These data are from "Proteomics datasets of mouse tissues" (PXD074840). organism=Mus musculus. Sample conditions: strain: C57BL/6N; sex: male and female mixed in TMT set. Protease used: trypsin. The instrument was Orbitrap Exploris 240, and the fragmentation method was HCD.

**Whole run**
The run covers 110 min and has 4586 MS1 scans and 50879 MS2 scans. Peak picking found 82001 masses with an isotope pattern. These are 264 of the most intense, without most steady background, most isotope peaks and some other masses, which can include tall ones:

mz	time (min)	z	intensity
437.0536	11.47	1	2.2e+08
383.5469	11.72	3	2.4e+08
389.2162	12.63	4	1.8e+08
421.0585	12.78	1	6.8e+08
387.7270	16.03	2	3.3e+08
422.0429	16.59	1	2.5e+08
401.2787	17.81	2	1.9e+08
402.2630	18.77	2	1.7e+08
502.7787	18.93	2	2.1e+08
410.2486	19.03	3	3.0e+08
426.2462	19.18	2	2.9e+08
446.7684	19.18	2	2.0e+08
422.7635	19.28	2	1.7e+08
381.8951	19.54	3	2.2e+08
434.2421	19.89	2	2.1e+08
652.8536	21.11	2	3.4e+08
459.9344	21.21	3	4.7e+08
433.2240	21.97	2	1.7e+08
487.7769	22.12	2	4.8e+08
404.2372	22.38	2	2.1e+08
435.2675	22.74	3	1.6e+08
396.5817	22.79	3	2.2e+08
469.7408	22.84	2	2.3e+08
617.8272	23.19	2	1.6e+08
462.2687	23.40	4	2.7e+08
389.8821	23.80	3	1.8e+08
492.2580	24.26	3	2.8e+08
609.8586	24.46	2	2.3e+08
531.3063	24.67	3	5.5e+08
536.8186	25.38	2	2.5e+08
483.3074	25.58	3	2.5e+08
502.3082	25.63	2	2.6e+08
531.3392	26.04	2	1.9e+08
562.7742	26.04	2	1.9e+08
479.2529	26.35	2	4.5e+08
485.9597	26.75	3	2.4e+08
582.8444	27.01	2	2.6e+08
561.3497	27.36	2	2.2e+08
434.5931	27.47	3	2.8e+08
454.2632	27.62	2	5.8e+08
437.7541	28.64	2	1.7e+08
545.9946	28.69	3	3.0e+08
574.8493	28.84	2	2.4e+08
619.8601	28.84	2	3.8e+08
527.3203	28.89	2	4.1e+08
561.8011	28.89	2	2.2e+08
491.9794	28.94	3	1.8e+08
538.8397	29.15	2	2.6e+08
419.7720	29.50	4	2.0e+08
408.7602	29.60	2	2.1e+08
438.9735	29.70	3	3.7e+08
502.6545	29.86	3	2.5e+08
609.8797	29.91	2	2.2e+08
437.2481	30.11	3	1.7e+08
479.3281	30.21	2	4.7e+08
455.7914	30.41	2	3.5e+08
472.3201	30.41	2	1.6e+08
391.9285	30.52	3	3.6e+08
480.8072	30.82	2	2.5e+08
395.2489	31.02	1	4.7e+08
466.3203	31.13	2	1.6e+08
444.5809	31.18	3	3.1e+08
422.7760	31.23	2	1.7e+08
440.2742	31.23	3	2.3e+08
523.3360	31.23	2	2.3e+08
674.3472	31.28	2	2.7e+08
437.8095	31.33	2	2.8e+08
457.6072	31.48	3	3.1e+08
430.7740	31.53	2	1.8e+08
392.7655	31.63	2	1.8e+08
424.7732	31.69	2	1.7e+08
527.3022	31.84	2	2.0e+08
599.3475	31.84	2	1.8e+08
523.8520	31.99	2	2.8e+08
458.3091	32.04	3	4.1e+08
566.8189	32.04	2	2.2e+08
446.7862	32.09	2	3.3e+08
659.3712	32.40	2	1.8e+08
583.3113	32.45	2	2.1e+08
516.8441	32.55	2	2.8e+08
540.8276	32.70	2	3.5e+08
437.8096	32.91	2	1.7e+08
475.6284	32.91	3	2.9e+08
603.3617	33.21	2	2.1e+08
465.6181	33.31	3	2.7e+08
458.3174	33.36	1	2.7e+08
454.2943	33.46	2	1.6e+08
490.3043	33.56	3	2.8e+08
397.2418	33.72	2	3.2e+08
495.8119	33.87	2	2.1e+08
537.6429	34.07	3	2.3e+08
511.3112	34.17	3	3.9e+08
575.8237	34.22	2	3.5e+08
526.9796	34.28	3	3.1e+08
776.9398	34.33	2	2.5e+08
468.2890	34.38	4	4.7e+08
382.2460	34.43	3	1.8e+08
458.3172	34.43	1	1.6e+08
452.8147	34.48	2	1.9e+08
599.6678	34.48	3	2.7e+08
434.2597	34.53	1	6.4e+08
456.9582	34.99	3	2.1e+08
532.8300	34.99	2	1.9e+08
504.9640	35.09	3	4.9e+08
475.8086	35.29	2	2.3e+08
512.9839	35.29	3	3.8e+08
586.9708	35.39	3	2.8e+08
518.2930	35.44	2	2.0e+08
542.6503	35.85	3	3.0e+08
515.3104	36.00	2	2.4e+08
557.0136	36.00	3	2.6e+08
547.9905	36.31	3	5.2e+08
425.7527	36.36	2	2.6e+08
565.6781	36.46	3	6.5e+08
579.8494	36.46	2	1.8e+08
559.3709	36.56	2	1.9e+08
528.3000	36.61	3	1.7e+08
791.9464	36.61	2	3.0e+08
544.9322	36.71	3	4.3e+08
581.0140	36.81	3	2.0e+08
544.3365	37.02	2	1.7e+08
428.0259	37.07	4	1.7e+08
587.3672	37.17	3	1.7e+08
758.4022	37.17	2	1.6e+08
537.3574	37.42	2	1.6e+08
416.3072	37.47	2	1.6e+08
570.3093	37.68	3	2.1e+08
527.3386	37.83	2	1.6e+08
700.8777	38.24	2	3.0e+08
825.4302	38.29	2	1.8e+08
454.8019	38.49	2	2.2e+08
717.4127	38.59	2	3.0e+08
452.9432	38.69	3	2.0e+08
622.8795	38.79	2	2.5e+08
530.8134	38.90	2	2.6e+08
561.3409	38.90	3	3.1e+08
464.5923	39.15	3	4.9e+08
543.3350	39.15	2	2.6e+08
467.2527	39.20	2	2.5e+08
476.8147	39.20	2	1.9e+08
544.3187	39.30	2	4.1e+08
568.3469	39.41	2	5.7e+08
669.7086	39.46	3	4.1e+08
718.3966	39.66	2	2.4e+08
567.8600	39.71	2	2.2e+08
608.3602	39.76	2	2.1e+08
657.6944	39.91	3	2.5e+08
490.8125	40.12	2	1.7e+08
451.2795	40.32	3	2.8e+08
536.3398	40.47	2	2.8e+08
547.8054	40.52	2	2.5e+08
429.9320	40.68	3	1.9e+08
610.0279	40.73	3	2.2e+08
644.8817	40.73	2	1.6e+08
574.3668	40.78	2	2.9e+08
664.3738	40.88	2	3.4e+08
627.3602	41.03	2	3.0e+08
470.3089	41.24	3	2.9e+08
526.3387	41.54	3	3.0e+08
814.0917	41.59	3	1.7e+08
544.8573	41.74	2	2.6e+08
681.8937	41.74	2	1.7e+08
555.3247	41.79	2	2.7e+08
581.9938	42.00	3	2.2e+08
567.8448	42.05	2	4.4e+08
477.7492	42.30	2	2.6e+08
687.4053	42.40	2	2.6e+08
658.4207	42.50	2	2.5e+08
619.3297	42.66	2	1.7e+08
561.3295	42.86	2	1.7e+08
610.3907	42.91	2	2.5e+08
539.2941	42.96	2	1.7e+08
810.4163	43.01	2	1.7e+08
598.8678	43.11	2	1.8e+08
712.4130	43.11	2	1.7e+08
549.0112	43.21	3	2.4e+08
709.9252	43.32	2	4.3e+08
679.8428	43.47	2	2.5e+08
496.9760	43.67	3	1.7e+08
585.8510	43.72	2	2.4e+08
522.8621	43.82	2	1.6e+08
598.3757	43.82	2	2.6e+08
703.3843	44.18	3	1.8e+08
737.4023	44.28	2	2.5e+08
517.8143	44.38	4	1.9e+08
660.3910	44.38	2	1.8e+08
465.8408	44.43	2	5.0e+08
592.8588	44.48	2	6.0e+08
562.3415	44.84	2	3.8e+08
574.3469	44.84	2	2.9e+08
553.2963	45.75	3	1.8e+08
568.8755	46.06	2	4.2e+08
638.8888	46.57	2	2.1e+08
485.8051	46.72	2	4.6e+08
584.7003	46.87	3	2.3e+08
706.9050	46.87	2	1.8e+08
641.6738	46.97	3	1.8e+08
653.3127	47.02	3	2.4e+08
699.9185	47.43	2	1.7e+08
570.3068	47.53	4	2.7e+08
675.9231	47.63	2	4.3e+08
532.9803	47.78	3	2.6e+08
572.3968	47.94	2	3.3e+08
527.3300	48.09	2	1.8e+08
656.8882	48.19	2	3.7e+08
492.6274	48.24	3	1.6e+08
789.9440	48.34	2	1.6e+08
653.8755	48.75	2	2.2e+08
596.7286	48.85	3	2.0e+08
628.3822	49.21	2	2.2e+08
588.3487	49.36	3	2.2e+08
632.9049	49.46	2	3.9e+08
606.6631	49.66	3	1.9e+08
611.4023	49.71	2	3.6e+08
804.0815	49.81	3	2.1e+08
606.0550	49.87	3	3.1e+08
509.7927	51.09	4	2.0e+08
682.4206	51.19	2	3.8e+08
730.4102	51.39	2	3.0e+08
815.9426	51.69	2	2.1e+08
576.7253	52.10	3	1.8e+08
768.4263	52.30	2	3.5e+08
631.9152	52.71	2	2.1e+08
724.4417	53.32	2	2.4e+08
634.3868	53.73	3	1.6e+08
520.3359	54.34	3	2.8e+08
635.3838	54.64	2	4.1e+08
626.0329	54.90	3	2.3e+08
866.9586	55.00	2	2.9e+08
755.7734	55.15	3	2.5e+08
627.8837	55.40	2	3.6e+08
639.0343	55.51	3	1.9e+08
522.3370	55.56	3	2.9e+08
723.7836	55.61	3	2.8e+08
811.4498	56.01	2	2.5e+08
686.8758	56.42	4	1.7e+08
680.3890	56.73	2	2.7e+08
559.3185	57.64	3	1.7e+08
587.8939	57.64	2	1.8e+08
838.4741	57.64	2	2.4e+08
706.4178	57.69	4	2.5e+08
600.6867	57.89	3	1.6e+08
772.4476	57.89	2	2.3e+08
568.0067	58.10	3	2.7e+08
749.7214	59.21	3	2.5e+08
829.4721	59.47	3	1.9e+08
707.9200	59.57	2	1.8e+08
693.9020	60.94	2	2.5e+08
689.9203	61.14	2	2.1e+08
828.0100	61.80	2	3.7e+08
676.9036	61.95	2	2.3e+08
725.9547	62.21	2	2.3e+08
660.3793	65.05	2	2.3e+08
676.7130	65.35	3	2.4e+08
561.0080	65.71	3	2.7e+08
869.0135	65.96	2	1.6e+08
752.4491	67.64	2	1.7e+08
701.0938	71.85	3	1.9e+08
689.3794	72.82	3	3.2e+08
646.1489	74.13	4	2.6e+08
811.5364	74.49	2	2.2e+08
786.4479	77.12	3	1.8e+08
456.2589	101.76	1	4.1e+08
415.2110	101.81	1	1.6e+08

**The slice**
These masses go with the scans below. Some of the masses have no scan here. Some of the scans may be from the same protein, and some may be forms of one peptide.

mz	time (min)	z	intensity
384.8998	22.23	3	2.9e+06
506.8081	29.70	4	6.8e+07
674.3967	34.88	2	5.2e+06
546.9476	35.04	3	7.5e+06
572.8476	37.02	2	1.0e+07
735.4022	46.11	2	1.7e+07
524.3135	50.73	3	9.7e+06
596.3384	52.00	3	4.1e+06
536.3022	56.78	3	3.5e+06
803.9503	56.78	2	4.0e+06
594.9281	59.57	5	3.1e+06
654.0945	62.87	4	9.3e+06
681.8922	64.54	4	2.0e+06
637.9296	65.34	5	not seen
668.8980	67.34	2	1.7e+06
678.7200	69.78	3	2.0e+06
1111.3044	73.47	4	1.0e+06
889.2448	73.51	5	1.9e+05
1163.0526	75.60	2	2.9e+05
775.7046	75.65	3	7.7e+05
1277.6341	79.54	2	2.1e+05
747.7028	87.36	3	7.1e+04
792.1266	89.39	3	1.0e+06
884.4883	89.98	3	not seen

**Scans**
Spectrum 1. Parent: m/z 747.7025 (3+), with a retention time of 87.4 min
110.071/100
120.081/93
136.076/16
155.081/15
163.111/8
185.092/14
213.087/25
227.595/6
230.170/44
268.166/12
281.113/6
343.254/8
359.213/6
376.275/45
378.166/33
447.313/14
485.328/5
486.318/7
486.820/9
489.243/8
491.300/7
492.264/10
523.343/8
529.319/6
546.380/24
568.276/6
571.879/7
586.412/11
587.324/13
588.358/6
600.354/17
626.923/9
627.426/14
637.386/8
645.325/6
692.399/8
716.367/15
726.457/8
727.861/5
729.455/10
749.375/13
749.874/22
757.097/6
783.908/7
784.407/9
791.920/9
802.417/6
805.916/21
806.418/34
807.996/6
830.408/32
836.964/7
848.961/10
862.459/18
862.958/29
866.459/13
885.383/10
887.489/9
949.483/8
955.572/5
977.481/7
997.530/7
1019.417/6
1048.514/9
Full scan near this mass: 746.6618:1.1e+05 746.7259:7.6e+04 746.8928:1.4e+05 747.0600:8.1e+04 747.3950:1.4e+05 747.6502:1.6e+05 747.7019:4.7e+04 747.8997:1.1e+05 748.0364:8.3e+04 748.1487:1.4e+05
Ion assignments:
120.081,Imm-F
230.170,cleaved tag
268.166,int(LPG)
281.113,y2
359.213,b1
378.166,y3
587.324,b3
645.325,y6
716.367,b4
802.417,a5
830.408,b5
949.483,a6
977.481,b6
1048.514,b7
ID: (tmt)-EEVENFASNFSLPGLPDF
How sure: 0.99

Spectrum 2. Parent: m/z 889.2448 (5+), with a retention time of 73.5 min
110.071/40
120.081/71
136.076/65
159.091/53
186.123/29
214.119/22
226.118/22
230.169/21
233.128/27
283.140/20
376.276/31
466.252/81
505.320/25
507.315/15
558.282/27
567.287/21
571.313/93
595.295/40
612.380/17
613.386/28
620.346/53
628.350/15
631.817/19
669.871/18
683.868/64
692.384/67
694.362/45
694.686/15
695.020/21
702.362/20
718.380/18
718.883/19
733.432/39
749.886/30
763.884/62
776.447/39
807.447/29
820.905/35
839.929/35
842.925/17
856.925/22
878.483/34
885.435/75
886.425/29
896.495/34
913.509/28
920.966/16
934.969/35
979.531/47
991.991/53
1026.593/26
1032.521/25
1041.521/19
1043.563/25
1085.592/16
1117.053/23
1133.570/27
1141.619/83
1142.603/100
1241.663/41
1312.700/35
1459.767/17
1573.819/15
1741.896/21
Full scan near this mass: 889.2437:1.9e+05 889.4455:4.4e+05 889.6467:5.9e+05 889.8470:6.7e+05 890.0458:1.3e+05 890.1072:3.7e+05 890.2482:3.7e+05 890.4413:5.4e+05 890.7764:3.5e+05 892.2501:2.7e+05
Ion assignments:
110.071,Imm-H
120.081,Imm-F
136.076,Imm-Y
159.091,Imm-W
186.123,int(VN-CO)
214.119,int(VN)
226.118,int(PQ)
230.169,cleaved tag
283.140,int(PAN)
466.252,y4
571.313,b8(2+)
595.295,y5
613.386,b4
683.868,b10(2+)
694.362,y6
763.884,b11(2+)
776.447,b5
807.447,y7
856.925,b12(2+)
878.483,y8
885.435,b13(2+)
913.509,b6
934.969,b14(2+)
979.531,y9
991.991,b15(2+)
1026.593,b7
1032.521,b16-H2O(2+)
1041.521,b16(2+)
1117.053,y21(2+)
1141.619,b8
1142.603,y10
1241.663,y11
1312.700,y12
1459.767,y13
1573.819,y14
1741.896,y16
ID: (tmt)-ALQAYHLDPQC(cam)WGVNVQPYSGSPANFAVYTALVEPHGR
How sure: 0.99
Looks chimeric with: (tmt)-ISFDPQDTFESEFYLDEK(tmt), 3+, precursor 890.11. Ions: y1 376.276, y2 505.320, y3 620.346, b4 692.384, y4 733.432, y5 896.495, y6 1043.563, b8 1133.570

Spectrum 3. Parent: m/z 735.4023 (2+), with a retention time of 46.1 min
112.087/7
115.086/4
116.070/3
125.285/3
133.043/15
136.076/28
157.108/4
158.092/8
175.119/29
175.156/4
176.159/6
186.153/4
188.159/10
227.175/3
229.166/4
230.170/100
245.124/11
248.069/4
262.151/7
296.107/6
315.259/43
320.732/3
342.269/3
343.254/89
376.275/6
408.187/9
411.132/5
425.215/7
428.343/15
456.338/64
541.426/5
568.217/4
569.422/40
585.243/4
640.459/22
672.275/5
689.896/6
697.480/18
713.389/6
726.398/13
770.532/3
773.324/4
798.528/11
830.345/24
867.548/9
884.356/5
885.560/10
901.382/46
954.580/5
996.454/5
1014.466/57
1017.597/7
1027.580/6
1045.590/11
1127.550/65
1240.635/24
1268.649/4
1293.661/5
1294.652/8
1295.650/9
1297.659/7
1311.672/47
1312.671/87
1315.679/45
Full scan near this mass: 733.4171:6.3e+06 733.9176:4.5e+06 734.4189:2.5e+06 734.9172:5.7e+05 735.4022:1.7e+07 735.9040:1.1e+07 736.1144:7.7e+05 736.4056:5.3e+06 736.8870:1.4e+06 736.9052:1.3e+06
Ion assignments:
112.087,Imm-R-NH3
133.043,Imm-C(cam)
136.076,Imm-Y
157.108,y1-H2O
158.092,y1-NH3
175.119,y1
227.175,int(II)
230.170,cleaved tag
245.124,y2-NH3
248.069,int(SC(cam))
262.151,y2
315.259,a1
343.254,b1
408.187,y3-NH3
411.132,int(SC(cam)Y)
425.215,y3
428.343,a2
456.338,b2
541.426,a3
568.217,y4-NH3
569.422,b3
585.243,y4
640.459,b4
672.275,y5
697.480,b5
726.398,parent-H2O(2+)
770.532,a6
773.324,y6
798.528,b6
830.345,y7
867.548,b7-H2O
884.356,y8-NH3
885.560,b7
901.382,y8
996.454,y9-H2O
1014.466,y9
1017.597,a8
1027.580,b8-H2O
1045.590,b8
1127.550,y10
ID: (tmt)-LIIAGTSC(cam)YSR
How sure: 0.99

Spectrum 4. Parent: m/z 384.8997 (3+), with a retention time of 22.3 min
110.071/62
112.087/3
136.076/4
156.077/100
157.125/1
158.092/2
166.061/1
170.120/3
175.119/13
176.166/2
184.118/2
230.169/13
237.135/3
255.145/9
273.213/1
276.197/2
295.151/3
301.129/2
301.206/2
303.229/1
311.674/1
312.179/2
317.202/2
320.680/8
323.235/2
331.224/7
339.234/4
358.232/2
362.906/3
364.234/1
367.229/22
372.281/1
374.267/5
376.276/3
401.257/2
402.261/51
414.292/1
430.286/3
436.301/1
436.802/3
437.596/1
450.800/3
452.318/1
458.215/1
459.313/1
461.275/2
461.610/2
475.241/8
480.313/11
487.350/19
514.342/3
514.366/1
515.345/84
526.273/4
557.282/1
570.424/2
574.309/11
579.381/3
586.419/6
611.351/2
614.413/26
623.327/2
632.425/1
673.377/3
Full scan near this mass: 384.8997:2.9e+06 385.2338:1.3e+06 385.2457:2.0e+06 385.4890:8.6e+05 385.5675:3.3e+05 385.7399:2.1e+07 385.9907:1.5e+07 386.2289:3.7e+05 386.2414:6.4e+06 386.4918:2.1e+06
Ion assignments:
110.071,Imm-H
112.087,Imm-R-NH3
136.076,Imm-Y
158.092,y1-NH3
175.119,y1
184.118,b1(2+)
230.169,cleaved tag
295.151,y2-NH3
312.179,y2
339.234,a1
367.229,b1
452.318,a2
458.215,y3-NH3
475.241,y3
480.313,b2
557.282,y4-NH3
574.309,y4
579.381,b3
673.377,y5
ID: (tmt)-HIVVYHR
How sure: 0.99

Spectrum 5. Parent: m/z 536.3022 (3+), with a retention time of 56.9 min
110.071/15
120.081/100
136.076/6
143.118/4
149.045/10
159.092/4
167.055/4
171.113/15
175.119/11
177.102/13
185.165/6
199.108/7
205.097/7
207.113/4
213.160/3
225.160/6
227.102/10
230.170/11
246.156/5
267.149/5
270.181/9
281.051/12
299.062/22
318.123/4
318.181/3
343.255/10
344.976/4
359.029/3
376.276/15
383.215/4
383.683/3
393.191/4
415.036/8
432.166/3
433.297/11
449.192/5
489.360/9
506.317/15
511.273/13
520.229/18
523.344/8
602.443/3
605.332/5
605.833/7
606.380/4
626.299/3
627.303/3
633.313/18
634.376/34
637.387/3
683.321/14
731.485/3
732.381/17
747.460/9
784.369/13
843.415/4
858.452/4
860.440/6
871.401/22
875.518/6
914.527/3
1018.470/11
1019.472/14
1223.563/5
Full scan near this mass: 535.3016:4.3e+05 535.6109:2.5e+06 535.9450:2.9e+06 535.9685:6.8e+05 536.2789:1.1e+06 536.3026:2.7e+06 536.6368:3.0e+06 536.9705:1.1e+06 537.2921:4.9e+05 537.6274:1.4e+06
Ion assignments:
136.076,Imm-Y
175.119,y1
230.170,cleaved tag
318.123,y2-NH3
343.255,b1
432.166,y3-NH3
449.192,y3
506.317,b2
520.229,y4
606.380,a3
633.313,y5
634.376,b3
732.381,y6
747.460,b4
843.415,y7-NH3
860.440,y7
875.518,b5
ID: (tmt)-IYQLQVLANC(cam)R
How sure: 0.99

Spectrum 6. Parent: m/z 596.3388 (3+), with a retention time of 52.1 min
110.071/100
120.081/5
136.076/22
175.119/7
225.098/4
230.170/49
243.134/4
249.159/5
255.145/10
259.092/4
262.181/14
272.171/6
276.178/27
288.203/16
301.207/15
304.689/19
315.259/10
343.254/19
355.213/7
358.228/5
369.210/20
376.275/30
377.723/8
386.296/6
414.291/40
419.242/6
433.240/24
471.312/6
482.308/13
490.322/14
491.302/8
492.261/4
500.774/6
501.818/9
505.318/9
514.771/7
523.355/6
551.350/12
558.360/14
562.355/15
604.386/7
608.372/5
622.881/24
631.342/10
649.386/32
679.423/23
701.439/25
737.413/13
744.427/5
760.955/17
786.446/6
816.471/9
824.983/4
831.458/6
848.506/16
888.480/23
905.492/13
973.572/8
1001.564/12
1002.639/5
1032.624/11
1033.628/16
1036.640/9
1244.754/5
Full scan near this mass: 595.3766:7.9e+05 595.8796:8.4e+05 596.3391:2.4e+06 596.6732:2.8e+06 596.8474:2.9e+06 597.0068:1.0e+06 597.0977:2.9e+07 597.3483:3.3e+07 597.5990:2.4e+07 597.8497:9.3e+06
Ion assignments:
110.071,Imm-H
230.170,cleaved tag
358.228,b1
376.275,y1
471.312,b2
562.355,y2
631.342,b3
649.386,y3
744.427,b4
786.446,y4
831.458,b5
888.480,b6
973.572,a7
1001.564,b7
ID: (tmt)-QIC(cam)LSGLHSWK(tmt)
How sure: 0.99

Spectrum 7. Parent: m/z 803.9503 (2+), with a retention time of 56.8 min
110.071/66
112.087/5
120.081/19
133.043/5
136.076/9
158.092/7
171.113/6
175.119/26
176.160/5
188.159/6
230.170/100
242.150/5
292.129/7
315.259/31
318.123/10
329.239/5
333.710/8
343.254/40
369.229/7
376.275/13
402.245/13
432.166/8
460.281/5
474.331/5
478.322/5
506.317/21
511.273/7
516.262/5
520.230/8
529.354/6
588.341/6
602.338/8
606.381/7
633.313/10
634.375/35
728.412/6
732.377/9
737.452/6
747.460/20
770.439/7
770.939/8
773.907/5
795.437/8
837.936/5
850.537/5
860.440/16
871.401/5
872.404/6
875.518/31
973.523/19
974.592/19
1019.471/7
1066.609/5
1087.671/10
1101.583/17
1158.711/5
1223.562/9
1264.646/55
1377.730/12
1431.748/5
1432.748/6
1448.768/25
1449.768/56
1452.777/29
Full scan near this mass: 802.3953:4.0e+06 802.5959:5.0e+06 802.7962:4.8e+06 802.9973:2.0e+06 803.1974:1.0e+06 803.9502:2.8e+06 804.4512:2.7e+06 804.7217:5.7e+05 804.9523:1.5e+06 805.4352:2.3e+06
The same neutral mass as scan 5, in a different charge state and at about the same time. The peaks in common include that scan's b3, b4, b5, y1, y4, y5, y6 and y7.
Ion assignments:
112.087,Imm-R-NH3
133.043,Imm-C(cam)
136.076,Imm-Y
158.092,y1-NH3
175.119,y1
230.170,cleaved tag
242.150,int(QL)
292.129,int(YQ)
315.259,a1
318.123,y2-NH3
343.254,b1
432.166,y3-NH3
478.322,a2
506.317,b2
520.230,y4
606.381,a3
633.313,y5
634.375,b3
732.377,y6
747.460,b4
795.437,parent-NH3(2+)
860.440,y7
875.518,b5
973.523,y8
974.592,b6
1087.671,b7
1101.583,y9
1158.711,b8
1264.646,y10
ID: (tmt)-IYQLQVLANC(cam)R
How sure: 0.99

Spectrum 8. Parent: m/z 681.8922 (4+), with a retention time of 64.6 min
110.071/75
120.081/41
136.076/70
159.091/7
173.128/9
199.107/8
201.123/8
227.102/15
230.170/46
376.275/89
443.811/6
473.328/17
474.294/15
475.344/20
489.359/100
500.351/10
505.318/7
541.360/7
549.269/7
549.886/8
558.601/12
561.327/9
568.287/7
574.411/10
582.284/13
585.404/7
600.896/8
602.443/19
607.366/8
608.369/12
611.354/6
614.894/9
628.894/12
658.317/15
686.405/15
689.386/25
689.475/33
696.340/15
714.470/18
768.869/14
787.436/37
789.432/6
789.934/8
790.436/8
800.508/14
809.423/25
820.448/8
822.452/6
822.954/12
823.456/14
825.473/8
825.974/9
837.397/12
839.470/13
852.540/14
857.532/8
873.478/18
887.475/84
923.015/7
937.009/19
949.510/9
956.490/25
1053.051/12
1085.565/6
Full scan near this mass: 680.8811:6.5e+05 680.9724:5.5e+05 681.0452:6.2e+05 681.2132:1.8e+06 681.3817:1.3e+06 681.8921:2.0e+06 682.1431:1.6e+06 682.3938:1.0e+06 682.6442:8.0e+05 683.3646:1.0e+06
Ion assignments:
136.076,Imm-Y
173.128,int(LS-CO)
201.123,int(LS)
230.170,cleaved tag
376.275,y1
474.294,b2
489.359,y2
561.327,b3
602.443,y3
628.894,b7(2+)
686.405,b8(2+)
689.386,b4
689.475,y4
787.436,b10(2+)
822.954,b11(2+)
823.456,b11(2+) isotope
852.540,y5
887.475,b12(2+)
937.009,b13(2+)
1053.051,b15-H2O(2+)
ID: (tmt)-MLSQPLK(tmt)DSDAEVYSIIK(tmt)
How sure: 0.99

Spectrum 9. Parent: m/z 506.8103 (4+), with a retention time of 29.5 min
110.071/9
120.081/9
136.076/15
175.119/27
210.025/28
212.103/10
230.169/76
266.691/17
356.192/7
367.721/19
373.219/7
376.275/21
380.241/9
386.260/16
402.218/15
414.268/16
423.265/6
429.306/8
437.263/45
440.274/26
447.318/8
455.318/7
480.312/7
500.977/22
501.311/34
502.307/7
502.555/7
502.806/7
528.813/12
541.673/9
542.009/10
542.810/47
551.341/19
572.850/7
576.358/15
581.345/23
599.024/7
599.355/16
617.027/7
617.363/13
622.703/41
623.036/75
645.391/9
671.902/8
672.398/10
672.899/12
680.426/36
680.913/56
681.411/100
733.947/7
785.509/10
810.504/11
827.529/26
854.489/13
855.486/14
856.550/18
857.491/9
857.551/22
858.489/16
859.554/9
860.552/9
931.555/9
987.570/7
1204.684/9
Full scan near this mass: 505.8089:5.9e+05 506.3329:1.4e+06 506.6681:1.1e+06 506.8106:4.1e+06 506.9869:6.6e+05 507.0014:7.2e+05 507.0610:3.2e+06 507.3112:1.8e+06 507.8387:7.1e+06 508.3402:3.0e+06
Ion assignments:
175.119,y1
230.169,cleaved tag
356.192,y3-NH3
373.219,y3
380.241,b3(2+)
402.218,b2
414.268,y5(2+)
437.263,b4(2+)
502.307,parent-H2O(4+)
502.555,parent-NH3(4+)
502.806,parent-NH3(4+) isotope
541.673,y10(3+)
542.009,y10(3+) isotope
542.810,b6(2+)
551.341,b9(3+)
576.358,y8(2+)
599.355,b7(2+)
810.504,y5-NH3
827.529,y5
ID: (tmt)-GDK(tmt)NPNIPK(tmt)PTR
How sure: 0.99

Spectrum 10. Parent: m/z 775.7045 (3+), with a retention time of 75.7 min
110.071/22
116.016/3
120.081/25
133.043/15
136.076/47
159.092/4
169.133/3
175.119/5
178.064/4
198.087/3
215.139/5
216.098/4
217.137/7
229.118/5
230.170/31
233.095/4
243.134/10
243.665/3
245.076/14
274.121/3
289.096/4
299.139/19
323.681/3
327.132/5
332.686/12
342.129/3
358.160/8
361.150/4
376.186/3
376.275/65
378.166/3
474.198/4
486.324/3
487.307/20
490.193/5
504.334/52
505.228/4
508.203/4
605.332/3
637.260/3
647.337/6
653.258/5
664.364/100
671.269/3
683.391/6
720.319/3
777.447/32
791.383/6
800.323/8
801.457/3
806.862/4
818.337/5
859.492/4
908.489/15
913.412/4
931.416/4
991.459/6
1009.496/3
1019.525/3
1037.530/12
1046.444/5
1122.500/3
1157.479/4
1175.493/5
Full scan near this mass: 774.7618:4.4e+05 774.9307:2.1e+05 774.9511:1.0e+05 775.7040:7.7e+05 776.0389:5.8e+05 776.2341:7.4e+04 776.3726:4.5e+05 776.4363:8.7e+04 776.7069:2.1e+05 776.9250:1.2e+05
Ion assignments:
120.081,Imm-F
133.043,Imm-C(cam)
136.076,Imm-Y
198.087,int(GGT-H2O)
215.139,int(EL-CO)
216.098,int(GGT)
229.118,int(ID)
230.170,cleaved tag
243.134,int(EL)
245.076,int(DE)
274.121,int(LC(cam))
289.096,int(C(cam)Q)
299.139,a2
327.132,b2
332.686,y3(2+)
358.160,int(IDE)
376.186,int(FID)
376.275,y1
378.166,int(TEF)
486.324,y2-H2O
487.307,y2-NH3
504.334,y2
505.228,int(EFID)
647.337,y3-NH3
653.258,b6-H2O
664.364,y3
671.269,b6
777.447,y4
800.323,b7-H2O
818.337,b7
908.489,y5
913.412,b8-H2O
931.416,b8
1019.525,y6-H2O
1037.530,y6
1046.444,b9
1157.479,b10-H2O
1175.493,b10
ID: YYGGTEFIDELEMLC(cam)QK(tmt)
How sure: 0.99

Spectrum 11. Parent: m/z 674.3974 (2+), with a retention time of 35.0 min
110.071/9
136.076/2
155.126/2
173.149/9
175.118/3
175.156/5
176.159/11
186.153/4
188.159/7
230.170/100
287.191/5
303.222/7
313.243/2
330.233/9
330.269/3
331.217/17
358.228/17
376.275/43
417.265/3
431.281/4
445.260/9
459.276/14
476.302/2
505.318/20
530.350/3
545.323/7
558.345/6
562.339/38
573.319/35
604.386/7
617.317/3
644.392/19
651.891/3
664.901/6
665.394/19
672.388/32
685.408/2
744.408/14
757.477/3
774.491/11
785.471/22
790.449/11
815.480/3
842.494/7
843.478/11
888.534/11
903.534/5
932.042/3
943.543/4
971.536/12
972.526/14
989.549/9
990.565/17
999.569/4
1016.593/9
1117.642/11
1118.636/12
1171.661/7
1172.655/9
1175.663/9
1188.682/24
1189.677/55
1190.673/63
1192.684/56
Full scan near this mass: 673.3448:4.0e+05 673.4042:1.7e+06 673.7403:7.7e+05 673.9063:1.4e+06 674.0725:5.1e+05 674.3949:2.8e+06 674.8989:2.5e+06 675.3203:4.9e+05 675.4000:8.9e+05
Ion assignments:
230.170,cleaved tag
330.233,a1
358.228,b1
376.275,y1
417.265,a2
445.260,b2
505.318,y2
530.350,a3
558.345,b3
604.386,y3
665.394,parent-H2O(2+)
744.408,b5
790.449,y5
815.480,a6
843.478,b6
903.534,y6
972.526,b7
990.565,y7
ID: (tmt)-QSLDAVEK(tmt)
How sure: 0.99
Looks chimeric with: (tmt)-TQNVLGEK(tmt), 2+, precursor 673.90. Ions: b2 459.276, y3 562.339, b3 573.319, b4 672.388, y5 774.491, b5 785.471, b6 842.494, y6 888.534, b7 971.536, y7 1016.593

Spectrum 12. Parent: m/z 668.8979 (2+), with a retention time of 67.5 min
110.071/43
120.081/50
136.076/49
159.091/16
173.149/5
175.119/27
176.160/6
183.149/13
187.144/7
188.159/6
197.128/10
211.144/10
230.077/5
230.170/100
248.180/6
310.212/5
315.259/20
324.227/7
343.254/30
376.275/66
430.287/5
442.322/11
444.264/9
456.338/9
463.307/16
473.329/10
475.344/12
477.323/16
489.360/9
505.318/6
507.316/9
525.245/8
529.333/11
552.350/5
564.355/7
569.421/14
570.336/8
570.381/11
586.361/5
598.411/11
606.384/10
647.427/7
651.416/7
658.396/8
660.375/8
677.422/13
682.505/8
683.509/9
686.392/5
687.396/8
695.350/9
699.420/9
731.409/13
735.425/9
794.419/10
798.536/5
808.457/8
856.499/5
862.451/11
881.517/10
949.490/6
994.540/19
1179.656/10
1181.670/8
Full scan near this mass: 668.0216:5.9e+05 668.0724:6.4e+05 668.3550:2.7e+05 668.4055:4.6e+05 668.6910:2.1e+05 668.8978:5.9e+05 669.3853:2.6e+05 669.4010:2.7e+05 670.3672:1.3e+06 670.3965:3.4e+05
Ion assignments:
159.091,Imm-W
230.170,cleaved tag
315.259,a1
343.254,b1
376.275,y1
475.344,y2
529.333,b2
606.384,y3
660.375,b3
677.422,y4
731.409,b4
808.457,y5
862.451,b5
994.540,y6
ID: (tmt)-IWMAMVK(tmt)
How sure: 0.99

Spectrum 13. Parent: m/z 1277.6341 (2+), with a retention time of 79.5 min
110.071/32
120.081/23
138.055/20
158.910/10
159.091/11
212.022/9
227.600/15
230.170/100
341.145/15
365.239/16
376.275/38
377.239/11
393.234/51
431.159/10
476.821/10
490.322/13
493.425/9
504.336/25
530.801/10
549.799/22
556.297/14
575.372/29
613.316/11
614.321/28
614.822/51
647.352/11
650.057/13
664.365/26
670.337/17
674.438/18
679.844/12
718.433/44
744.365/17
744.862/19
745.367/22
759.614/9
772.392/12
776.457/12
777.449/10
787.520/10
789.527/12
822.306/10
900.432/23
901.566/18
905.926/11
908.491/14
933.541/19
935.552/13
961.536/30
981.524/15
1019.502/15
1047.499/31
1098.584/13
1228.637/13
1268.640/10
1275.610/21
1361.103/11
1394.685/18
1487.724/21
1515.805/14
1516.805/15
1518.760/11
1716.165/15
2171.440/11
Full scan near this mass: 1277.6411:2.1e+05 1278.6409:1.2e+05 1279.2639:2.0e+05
Relative to scan 10, this peptide measures about 229.16 Da heavier. Recurring here: scan 10's y1, y2, y3, y4 and y5. Shifted by that mass: scan 10's b2 to 556.297, b6 to 900.432, b7 to 1047.499, b9 to 1275.610.
Ion assignments:
120.081,Imm-F
230.170,cleaved tag
365.239,a1
376.275,y1
393.234,b1
504.336,y2
556.297,b2
613.316,b3
664.365,y3
670.337,b4
777.449,y4
900.432,b6
908.491,y5
1019.502,a7
1047.499,b7
1268.640,parent-H2O(2+)
1275.610,b9
1394.685,y9
ID: (tmt)-YYGGTEFIDELEMLC(cam)QK(tmt)
How sure: 0.99

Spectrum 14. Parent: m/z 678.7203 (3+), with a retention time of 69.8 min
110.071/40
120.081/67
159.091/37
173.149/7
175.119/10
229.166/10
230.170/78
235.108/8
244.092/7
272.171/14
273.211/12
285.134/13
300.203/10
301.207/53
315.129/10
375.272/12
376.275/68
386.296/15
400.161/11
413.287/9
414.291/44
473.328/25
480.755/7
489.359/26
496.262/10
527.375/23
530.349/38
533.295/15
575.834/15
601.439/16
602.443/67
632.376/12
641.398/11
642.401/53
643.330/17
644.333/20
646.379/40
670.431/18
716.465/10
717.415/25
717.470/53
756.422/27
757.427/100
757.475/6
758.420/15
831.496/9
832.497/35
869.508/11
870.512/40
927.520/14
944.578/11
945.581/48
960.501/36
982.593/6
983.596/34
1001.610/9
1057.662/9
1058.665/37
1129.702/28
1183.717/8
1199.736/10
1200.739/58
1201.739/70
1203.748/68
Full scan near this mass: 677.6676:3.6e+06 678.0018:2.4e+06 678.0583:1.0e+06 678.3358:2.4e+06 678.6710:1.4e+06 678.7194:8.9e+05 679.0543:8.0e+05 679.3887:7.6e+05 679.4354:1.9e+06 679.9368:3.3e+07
Ion assignments:
120.081,Imm-F
230.170,cleaved tag
376.275,y1
473.328,y2
530.349,y3
533.295,b3
646.379,b4
717.415,b5
757.475,y5
960.501,b7
ID: (tmt)-MTALAQDFAVNLGPK(tmt)
How sure: 0.99

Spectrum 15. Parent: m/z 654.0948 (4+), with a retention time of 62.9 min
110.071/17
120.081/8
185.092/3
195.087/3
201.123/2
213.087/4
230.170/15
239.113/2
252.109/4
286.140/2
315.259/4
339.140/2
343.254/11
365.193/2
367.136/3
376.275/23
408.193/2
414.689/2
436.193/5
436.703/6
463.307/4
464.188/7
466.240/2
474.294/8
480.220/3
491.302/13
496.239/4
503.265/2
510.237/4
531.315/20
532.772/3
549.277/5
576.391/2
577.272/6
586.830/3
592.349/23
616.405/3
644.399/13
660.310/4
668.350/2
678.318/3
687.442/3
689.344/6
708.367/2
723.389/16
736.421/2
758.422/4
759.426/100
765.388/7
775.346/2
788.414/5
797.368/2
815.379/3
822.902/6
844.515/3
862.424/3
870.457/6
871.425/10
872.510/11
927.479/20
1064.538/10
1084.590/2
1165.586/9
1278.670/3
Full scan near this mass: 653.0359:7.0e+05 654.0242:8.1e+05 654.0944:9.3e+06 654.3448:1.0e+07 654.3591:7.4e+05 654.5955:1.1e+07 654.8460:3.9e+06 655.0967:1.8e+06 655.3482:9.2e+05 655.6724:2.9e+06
Ion assignments:
110.071,Imm-H
120.081,Imm-F
185.092,int(PD-CO)
195.087,int(GH)
213.087,int(PD)
230.170,cleaved tag
239.113,int(TH)
252.109,int(GGH)
286.140,int(GLD)
315.259,a1
343.254,b1
365.193,int(GGHL)
367.136,int(DGGH)
376.275,y1
464.188,int(PDGGH)
474.294,b2
491.302,y2
531.315,b3
532.772,y7(2+)
577.272,int(PDGGHL)
592.349,y3
616.405,a4
644.399,b4
668.350,b11(2+)
708.367,y10(2+)
723.389,y4
759.426,b5
765.388,y12(2+)
822.902,y13(2+)
844.515,a6
862.424,y14-H2O(2+)
870.457,y5
871.425,y14(2+)
872.510,b6
927.479,y6
1064.538,y7
1084.590,b8
1165.586,y8
1278.670,y9
ID: (tmt)-IMGLDLPDGGHLTHGFMTDK(tmt)
How sure: 0.99
Looks chimeric with: (tmt)-EGSWVPPELC(cam)LSK(tmt), 3+, precursor 654.03. Ions: y2 463.307, b3 503.265, y3 576.391, b4 689.344, y4 736.421, b5 788.414

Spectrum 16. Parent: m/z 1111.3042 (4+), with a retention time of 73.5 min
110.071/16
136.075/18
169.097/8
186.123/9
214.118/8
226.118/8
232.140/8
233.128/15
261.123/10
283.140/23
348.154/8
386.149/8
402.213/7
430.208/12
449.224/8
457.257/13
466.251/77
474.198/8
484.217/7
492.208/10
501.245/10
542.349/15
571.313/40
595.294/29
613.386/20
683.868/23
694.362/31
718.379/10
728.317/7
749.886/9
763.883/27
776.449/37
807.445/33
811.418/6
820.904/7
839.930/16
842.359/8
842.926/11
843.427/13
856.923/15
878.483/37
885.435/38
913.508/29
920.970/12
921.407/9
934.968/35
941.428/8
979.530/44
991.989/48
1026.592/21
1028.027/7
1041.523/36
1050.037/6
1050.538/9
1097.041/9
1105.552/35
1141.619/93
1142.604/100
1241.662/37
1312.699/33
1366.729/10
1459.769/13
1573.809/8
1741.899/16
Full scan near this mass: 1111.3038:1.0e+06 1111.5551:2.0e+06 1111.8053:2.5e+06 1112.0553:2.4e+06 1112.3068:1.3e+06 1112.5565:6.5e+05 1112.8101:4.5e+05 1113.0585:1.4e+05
The same neutral mass as scan 2, in a different charge state and at about the same time. The peaks in common include scan 2's y7, y8, y9, y11, y12, y13, y14 and y16.
Ion assignments:
110.071,Imm-H
136.075,Imm-Y
169.097,int(PA)
186.123,int(VN-CO)
214.118,int(VN)
226.118,int(PQ)
232.140,y2
233.128,int(PY-CO)
261.123,int(PY)
283.140,int(PAN)
348.154,int(PYS)
386.149,int(PQC(cam))
430.208,int(PANF)
449.224,y4-NH3
457.257,b6(2+)
466.251,y4
492.208,int(PYSGS)
501.245,int(PANFA)
542.349,b3
571.313,b8(2+)
595.294,y5
613.386,b4
683.868,b10(2+)
694.362,y6
728.317,int(PQC(cam)WGV)
763.883,b11(2+)
776.449,b5
807.445,y7
856.923,b12(2+)
878.483,y8
885.435,b13(2+)
913.508,b6
934.968,b14(2+)
979.530,y9
991.989,b15(2+)
1026.592,b7
1041.523,b16(2+)
1097.041,b17-NH3(2+)
1105.552,b17(2+)
1141.619,b8
1241.662,y11
1312.699,y12
1366.729,b10
1459.769,y13
1573.809,y14
1741.899,y16
ID: (tmt)-ALQAYHLDPQC(cam)WGVNVQPYSGSPANFAVYTALVEPHGR
How sure: 0.99

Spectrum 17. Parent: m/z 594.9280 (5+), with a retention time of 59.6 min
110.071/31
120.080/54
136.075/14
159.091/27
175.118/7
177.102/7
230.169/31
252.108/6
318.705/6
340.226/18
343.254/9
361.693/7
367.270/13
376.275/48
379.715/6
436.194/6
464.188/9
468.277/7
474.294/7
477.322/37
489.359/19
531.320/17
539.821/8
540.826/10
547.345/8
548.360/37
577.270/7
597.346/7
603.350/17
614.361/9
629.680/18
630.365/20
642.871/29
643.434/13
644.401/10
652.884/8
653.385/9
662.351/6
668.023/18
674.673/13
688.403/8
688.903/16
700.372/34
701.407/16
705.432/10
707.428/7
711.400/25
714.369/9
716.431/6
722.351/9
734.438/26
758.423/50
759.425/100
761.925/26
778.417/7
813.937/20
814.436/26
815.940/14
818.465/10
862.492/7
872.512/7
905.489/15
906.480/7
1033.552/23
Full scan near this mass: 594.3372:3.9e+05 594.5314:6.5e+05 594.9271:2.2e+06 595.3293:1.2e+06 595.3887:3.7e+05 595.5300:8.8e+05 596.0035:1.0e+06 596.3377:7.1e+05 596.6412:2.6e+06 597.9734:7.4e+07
Relative to scan 15, this peptide measures about 357.25 Da heavier. Recurring here: scan 15's b1, b2, b3, b4, b5, b6 and y1. Shifted by that mass, divided by the ion's charge: scan 15's y7(2+) to 711.400 (y8(2+) here).
Ion assignments:
110.071,Imm-H
120.080,Imm-F
230.169,cleaved tag
252.108,int(GGH)
343.254,b1
367.270,y2(2+)
376.275,y1
464.188,int(PDGGH)
474.294,b2
531.320,b3
540.826,y5(2+)
577.270,int(PDGGHL)
614.361,y6(2+)
629.680,y13(3+)
642.871,y7(2+)
644.401,b4
668.023,y14(3+)
674.673,b17(3+)
700.372,y15(3+)
711.400,y8(2+)
759.425,b5
761.925,y9(2+)
818.465,y10(2+)
872.512,b6
ID: (tmt)-IMGLDLPDGGHLTHGFMTDK(tmt)K(tmt)
How sure: 0.99

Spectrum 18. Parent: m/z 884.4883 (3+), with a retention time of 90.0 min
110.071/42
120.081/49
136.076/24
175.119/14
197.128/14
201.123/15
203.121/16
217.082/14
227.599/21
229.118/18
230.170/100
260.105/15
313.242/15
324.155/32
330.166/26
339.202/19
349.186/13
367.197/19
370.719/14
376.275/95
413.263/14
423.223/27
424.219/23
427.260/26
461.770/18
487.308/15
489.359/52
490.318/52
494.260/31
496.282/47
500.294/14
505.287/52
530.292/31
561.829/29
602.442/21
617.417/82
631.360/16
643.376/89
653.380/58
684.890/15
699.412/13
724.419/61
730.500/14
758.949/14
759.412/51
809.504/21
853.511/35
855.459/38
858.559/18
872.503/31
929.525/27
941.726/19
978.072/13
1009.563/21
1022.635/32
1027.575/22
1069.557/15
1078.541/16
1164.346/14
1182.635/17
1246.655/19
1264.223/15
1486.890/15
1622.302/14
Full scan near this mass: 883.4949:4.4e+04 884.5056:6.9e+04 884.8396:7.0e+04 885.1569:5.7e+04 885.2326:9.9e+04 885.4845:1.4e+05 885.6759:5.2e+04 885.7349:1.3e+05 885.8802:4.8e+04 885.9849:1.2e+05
Ion assignments:
110.071,Imm-H
136.076,Imm-Y
201.123,int(LS)
217.082,int(DT)
229.118,int(LD)
230.170,cleaved tag
330.166,int(LDT)
370.719,b4(2+)
376.275,y1
427.260,b5(2+)
461.770,b6-H2O(2+)
490.318,y2
505.287,b7-H2O(2+)
530.292,b2
561.829,b8-H2O(2+)
643.376,b3
653.380,y3
684.890,b10(2+)
724.419,y4
853.511,b5
855.459,y5
1009.563,b7-H2O
1027.575,b7
1069.557,y7
1182.635,y8
ID: (tmt)-HYLPLSSILDTLDVMAYNK(tmt)
How sure: 0.99

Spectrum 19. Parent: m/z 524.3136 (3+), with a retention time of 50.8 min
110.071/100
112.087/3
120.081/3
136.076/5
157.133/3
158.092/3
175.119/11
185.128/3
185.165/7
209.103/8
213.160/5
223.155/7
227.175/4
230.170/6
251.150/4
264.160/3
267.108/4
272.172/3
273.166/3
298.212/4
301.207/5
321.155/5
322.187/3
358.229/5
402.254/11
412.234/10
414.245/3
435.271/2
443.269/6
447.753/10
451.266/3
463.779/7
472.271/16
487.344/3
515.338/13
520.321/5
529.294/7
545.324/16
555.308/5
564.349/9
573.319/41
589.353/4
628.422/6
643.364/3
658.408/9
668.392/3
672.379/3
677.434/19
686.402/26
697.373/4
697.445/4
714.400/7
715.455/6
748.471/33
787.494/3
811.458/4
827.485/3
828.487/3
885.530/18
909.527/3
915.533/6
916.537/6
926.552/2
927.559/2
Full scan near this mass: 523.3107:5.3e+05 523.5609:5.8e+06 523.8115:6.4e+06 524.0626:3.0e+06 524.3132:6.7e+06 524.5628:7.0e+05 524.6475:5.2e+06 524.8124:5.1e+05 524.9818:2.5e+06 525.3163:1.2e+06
Ion assignments:
110.071,Imm-H
112.087,Imm-R-NH3
136.076,Imm-Y
157.133,int(AI-CO)
158.092,y1-NH3
175.119,y1
185.128,int(AI)
209.103,int(HA)
223.155,int(IH-CO)
227.175,int(IL)
230.170,cleaved tag
251.150,int(IH)
298.212,int(AIL)
301.207,b1
321.155,y2-NH3
322.187,int(IHA)
358.229,b2
412.234,b6(2+)
435.271,int(IHAI)
443.269,y7(2+)
447.753,b7(2+)
451.266,y3
472.271,b3
545.324,a4
555.308,b4-H2O
564.349,y4
573.319,b4
658.408,a5
668.392,b5-H2O
677.434,y5
686.402,b5
748.471,y6
885.530,y7
ID: (tmt)-AGNTIHAILLYR
How sure: 0.99

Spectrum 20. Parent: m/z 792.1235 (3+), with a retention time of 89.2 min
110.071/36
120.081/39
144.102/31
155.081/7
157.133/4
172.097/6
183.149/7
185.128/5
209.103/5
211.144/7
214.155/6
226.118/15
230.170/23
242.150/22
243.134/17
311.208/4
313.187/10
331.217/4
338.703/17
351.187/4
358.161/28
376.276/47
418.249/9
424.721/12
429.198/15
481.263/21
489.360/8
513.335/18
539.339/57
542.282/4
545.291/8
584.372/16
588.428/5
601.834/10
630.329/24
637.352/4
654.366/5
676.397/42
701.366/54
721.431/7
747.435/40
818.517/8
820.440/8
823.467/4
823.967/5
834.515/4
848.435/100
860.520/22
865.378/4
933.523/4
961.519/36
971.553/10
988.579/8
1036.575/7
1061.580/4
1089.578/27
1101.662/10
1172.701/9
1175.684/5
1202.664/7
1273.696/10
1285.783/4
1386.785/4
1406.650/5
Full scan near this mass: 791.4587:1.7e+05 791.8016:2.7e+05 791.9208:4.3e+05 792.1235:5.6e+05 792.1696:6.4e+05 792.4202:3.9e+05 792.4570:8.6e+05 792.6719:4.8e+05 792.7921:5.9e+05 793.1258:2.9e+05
Ion assignments:
110.071,Imm-H
120.081,Imm-F
157.133,int(LA-CO)
185.128,int(LA)
209.103,int(AH)
214.155,int(IQ-CO)
230.170,cleaved tag
242.150,int(IQ)
313.187,int(QLA)
331.217,b1
338.703,y3(2+)
376.276,y1
418.249,b2
539.339,y2
630.329,b4
676.397,y3
701.366,b5
747.435,y4
820.440,a6
848.435,b6
860.520,y5
933.523,a7
961.519,b7
971.553,y6-NH3
988.579,y6
1061.580,a8
1089.578,b8
1101.662,y7
1172.701,y8
1202.664,b9
1273.696,b10
1285.783,y9
1386.785,b11
ID: (tmt)-TSPDAFIQLALQLAHYK(tmt)
How sure: 0.99

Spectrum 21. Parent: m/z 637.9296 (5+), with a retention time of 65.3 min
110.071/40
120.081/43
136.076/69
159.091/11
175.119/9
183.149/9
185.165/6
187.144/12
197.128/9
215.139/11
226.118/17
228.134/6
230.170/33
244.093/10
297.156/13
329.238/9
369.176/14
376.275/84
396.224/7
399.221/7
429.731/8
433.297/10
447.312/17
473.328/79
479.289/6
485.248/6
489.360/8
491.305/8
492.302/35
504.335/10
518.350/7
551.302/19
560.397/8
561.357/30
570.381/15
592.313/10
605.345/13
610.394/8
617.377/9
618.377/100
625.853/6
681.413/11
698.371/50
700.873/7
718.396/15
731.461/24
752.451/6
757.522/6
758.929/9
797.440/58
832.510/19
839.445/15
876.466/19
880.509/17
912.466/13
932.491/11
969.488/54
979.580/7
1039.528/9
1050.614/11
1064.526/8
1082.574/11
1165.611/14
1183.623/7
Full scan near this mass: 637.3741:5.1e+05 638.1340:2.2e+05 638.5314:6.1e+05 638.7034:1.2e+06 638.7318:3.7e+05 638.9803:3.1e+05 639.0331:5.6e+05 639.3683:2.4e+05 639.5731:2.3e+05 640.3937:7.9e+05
Ion assignments:
110.071,Imm-H
120.081,Imm-F
136.076,Imm-Y
230.170,cleaved tag
329.238,b1
376.275,y1
473.328,y2
479.289,y6(2+)
485.248,int(SLFH)
492.302,b2
561.357,a3
700.873,y10(2+)
718.396,b4
876.466,b6
1039.528,b7
ID: (tmt)-VYPETGYINYDQLEENASLFHPK(tmt)
How sure: 0.90

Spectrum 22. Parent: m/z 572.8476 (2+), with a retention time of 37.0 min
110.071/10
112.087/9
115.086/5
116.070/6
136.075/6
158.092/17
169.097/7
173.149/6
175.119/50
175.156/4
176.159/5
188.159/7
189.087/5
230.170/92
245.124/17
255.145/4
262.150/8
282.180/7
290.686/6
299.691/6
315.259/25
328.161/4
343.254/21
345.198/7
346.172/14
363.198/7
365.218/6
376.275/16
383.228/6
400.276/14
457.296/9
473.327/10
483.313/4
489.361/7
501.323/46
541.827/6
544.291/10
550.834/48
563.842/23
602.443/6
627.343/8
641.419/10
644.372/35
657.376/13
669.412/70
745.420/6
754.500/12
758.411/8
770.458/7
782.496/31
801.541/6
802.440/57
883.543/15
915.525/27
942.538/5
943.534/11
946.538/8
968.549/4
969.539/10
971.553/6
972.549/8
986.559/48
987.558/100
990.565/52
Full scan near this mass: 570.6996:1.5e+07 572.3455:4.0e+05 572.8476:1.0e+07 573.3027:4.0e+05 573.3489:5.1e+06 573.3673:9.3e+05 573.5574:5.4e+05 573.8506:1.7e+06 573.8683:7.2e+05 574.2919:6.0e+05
Ion assignments:
112.087,Imm-R-NH3
158.092,y1-NH3
169.097,int(PA)
175.119,y1
189.087,int(TS)
230.170,cleaved tag
245.124,y2-NH3
262.150,y2
282.180,int(PAL)
315.259,a1
343.254,b1
346.172,y3-NH3
363.198,y3
383.228,int(TPAL)
400.276,b2
473.327,a3
483.313,b3-H2O
501.323,b3
563.842,parent-H2O(2+)
627.343,y6-NH3
641.419,a5
644.372,y6
669.412,b5
745.420,y7
754.500,a6
782.496,b6
802.440,y8
883.543,b7
ID: (tmt)-LGTPALTSR
How sure: 0.99

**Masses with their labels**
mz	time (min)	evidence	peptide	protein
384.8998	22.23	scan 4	(tmt)-HIVVYHR	Cpt1a
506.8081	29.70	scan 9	(tmt)-GDK(tmt)NPNIPK(tmt)PTR	Cpt1a
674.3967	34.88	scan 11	(tmt)-QSLDAVEK(tmt)	Cpt1a
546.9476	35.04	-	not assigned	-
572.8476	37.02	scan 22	(tmt)-LGTPALTSR	Shmt1
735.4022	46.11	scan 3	(tmt)-LIIAGTSC(cam)YSR	Shmt1
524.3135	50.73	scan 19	(tmt)-AGNTIHAILLYR	Cpt1a
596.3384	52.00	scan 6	(tmt)-QIC(cam)LSGLHSWK(tmt)	Cpt1a
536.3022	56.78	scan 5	(tmt)-IYQLQVLANC(cam)R	Shmt1
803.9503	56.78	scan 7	(tmt)-IYQLQVLANC(cam)R	Shmt1
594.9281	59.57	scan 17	(tmt)-IMGLDLPDGGHLTHGFMTDK(tmt)K(tmt)	Shmt1
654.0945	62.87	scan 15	(tmt)-IMGLDLPDGGHLTHGFMTDK(tmt)	Shmt1
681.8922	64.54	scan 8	(tmt)-MLSQPLK(tmt)DSDAEVYSIIK(tmt)	Shmt1
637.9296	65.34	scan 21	(tmt)-VYPETGYINYDQLEENASLFHPK(tmt)	Shmt1
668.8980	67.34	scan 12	(tmt)-IWMAMVK(tmt)	Cpt1a
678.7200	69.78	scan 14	(tmt)-MTALAQDFAVNLGPK(tmt)	Cpt1a
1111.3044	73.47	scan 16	(tmt)-ALQAYHLDPQC(cam)WGVNVQPYSGSPANFAVYTALVEPHGR	Shmt1
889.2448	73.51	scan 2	(tmt)-ALQAYHLDPQC(cam)WGVNVQPYSGSPANFAVYTALVEPHGR	Shmt1
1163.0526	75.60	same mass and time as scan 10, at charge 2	YYGGTEFIDELEMLC(cam)QK(tmt)	Shmt1
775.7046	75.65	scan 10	YYGGTEFIDELEMLC(cam)QK(tmt)	Shmt1
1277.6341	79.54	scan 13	(tmt)-YYGGTEFIDELEMLC(cam)QK(tmt)	Shmt1
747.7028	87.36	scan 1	(tmt)-EEVENFASNFSLPGLPDF	Shmt1
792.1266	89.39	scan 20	(tmt)-TSPDAFIQLALQLAHYK(tmt)	Cpt1a
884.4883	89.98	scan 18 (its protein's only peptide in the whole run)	(tmt)-HYLPLSSILDTLDVMAYNK(tmt)	Hexa (rests on one peptide)

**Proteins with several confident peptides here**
- Scans 1, 2, 3, 5, 7, 8, 10, 13, 15, 16, 17, 21 and 22: 10 peptides of Serine hydroxymethyltransferase, cytosolic (Shmt1, P50431). These scans cover residues 15-32, 76-92, 94-152, 168-201, 320-330, 397-405 and 461-478 of its 478 residues.
- Scans 4, 6, 9, 11, 12, 14, 19 and 20: 8 peptides of Carnitine O-palmitoyltransferase 1, liver isoform (Cpt1a, P97742). These scans cover residues 30-40, 149-155, 202-216, 272-283, 333-339, 406-413, 506-517 and 564-580 of its 773 residues.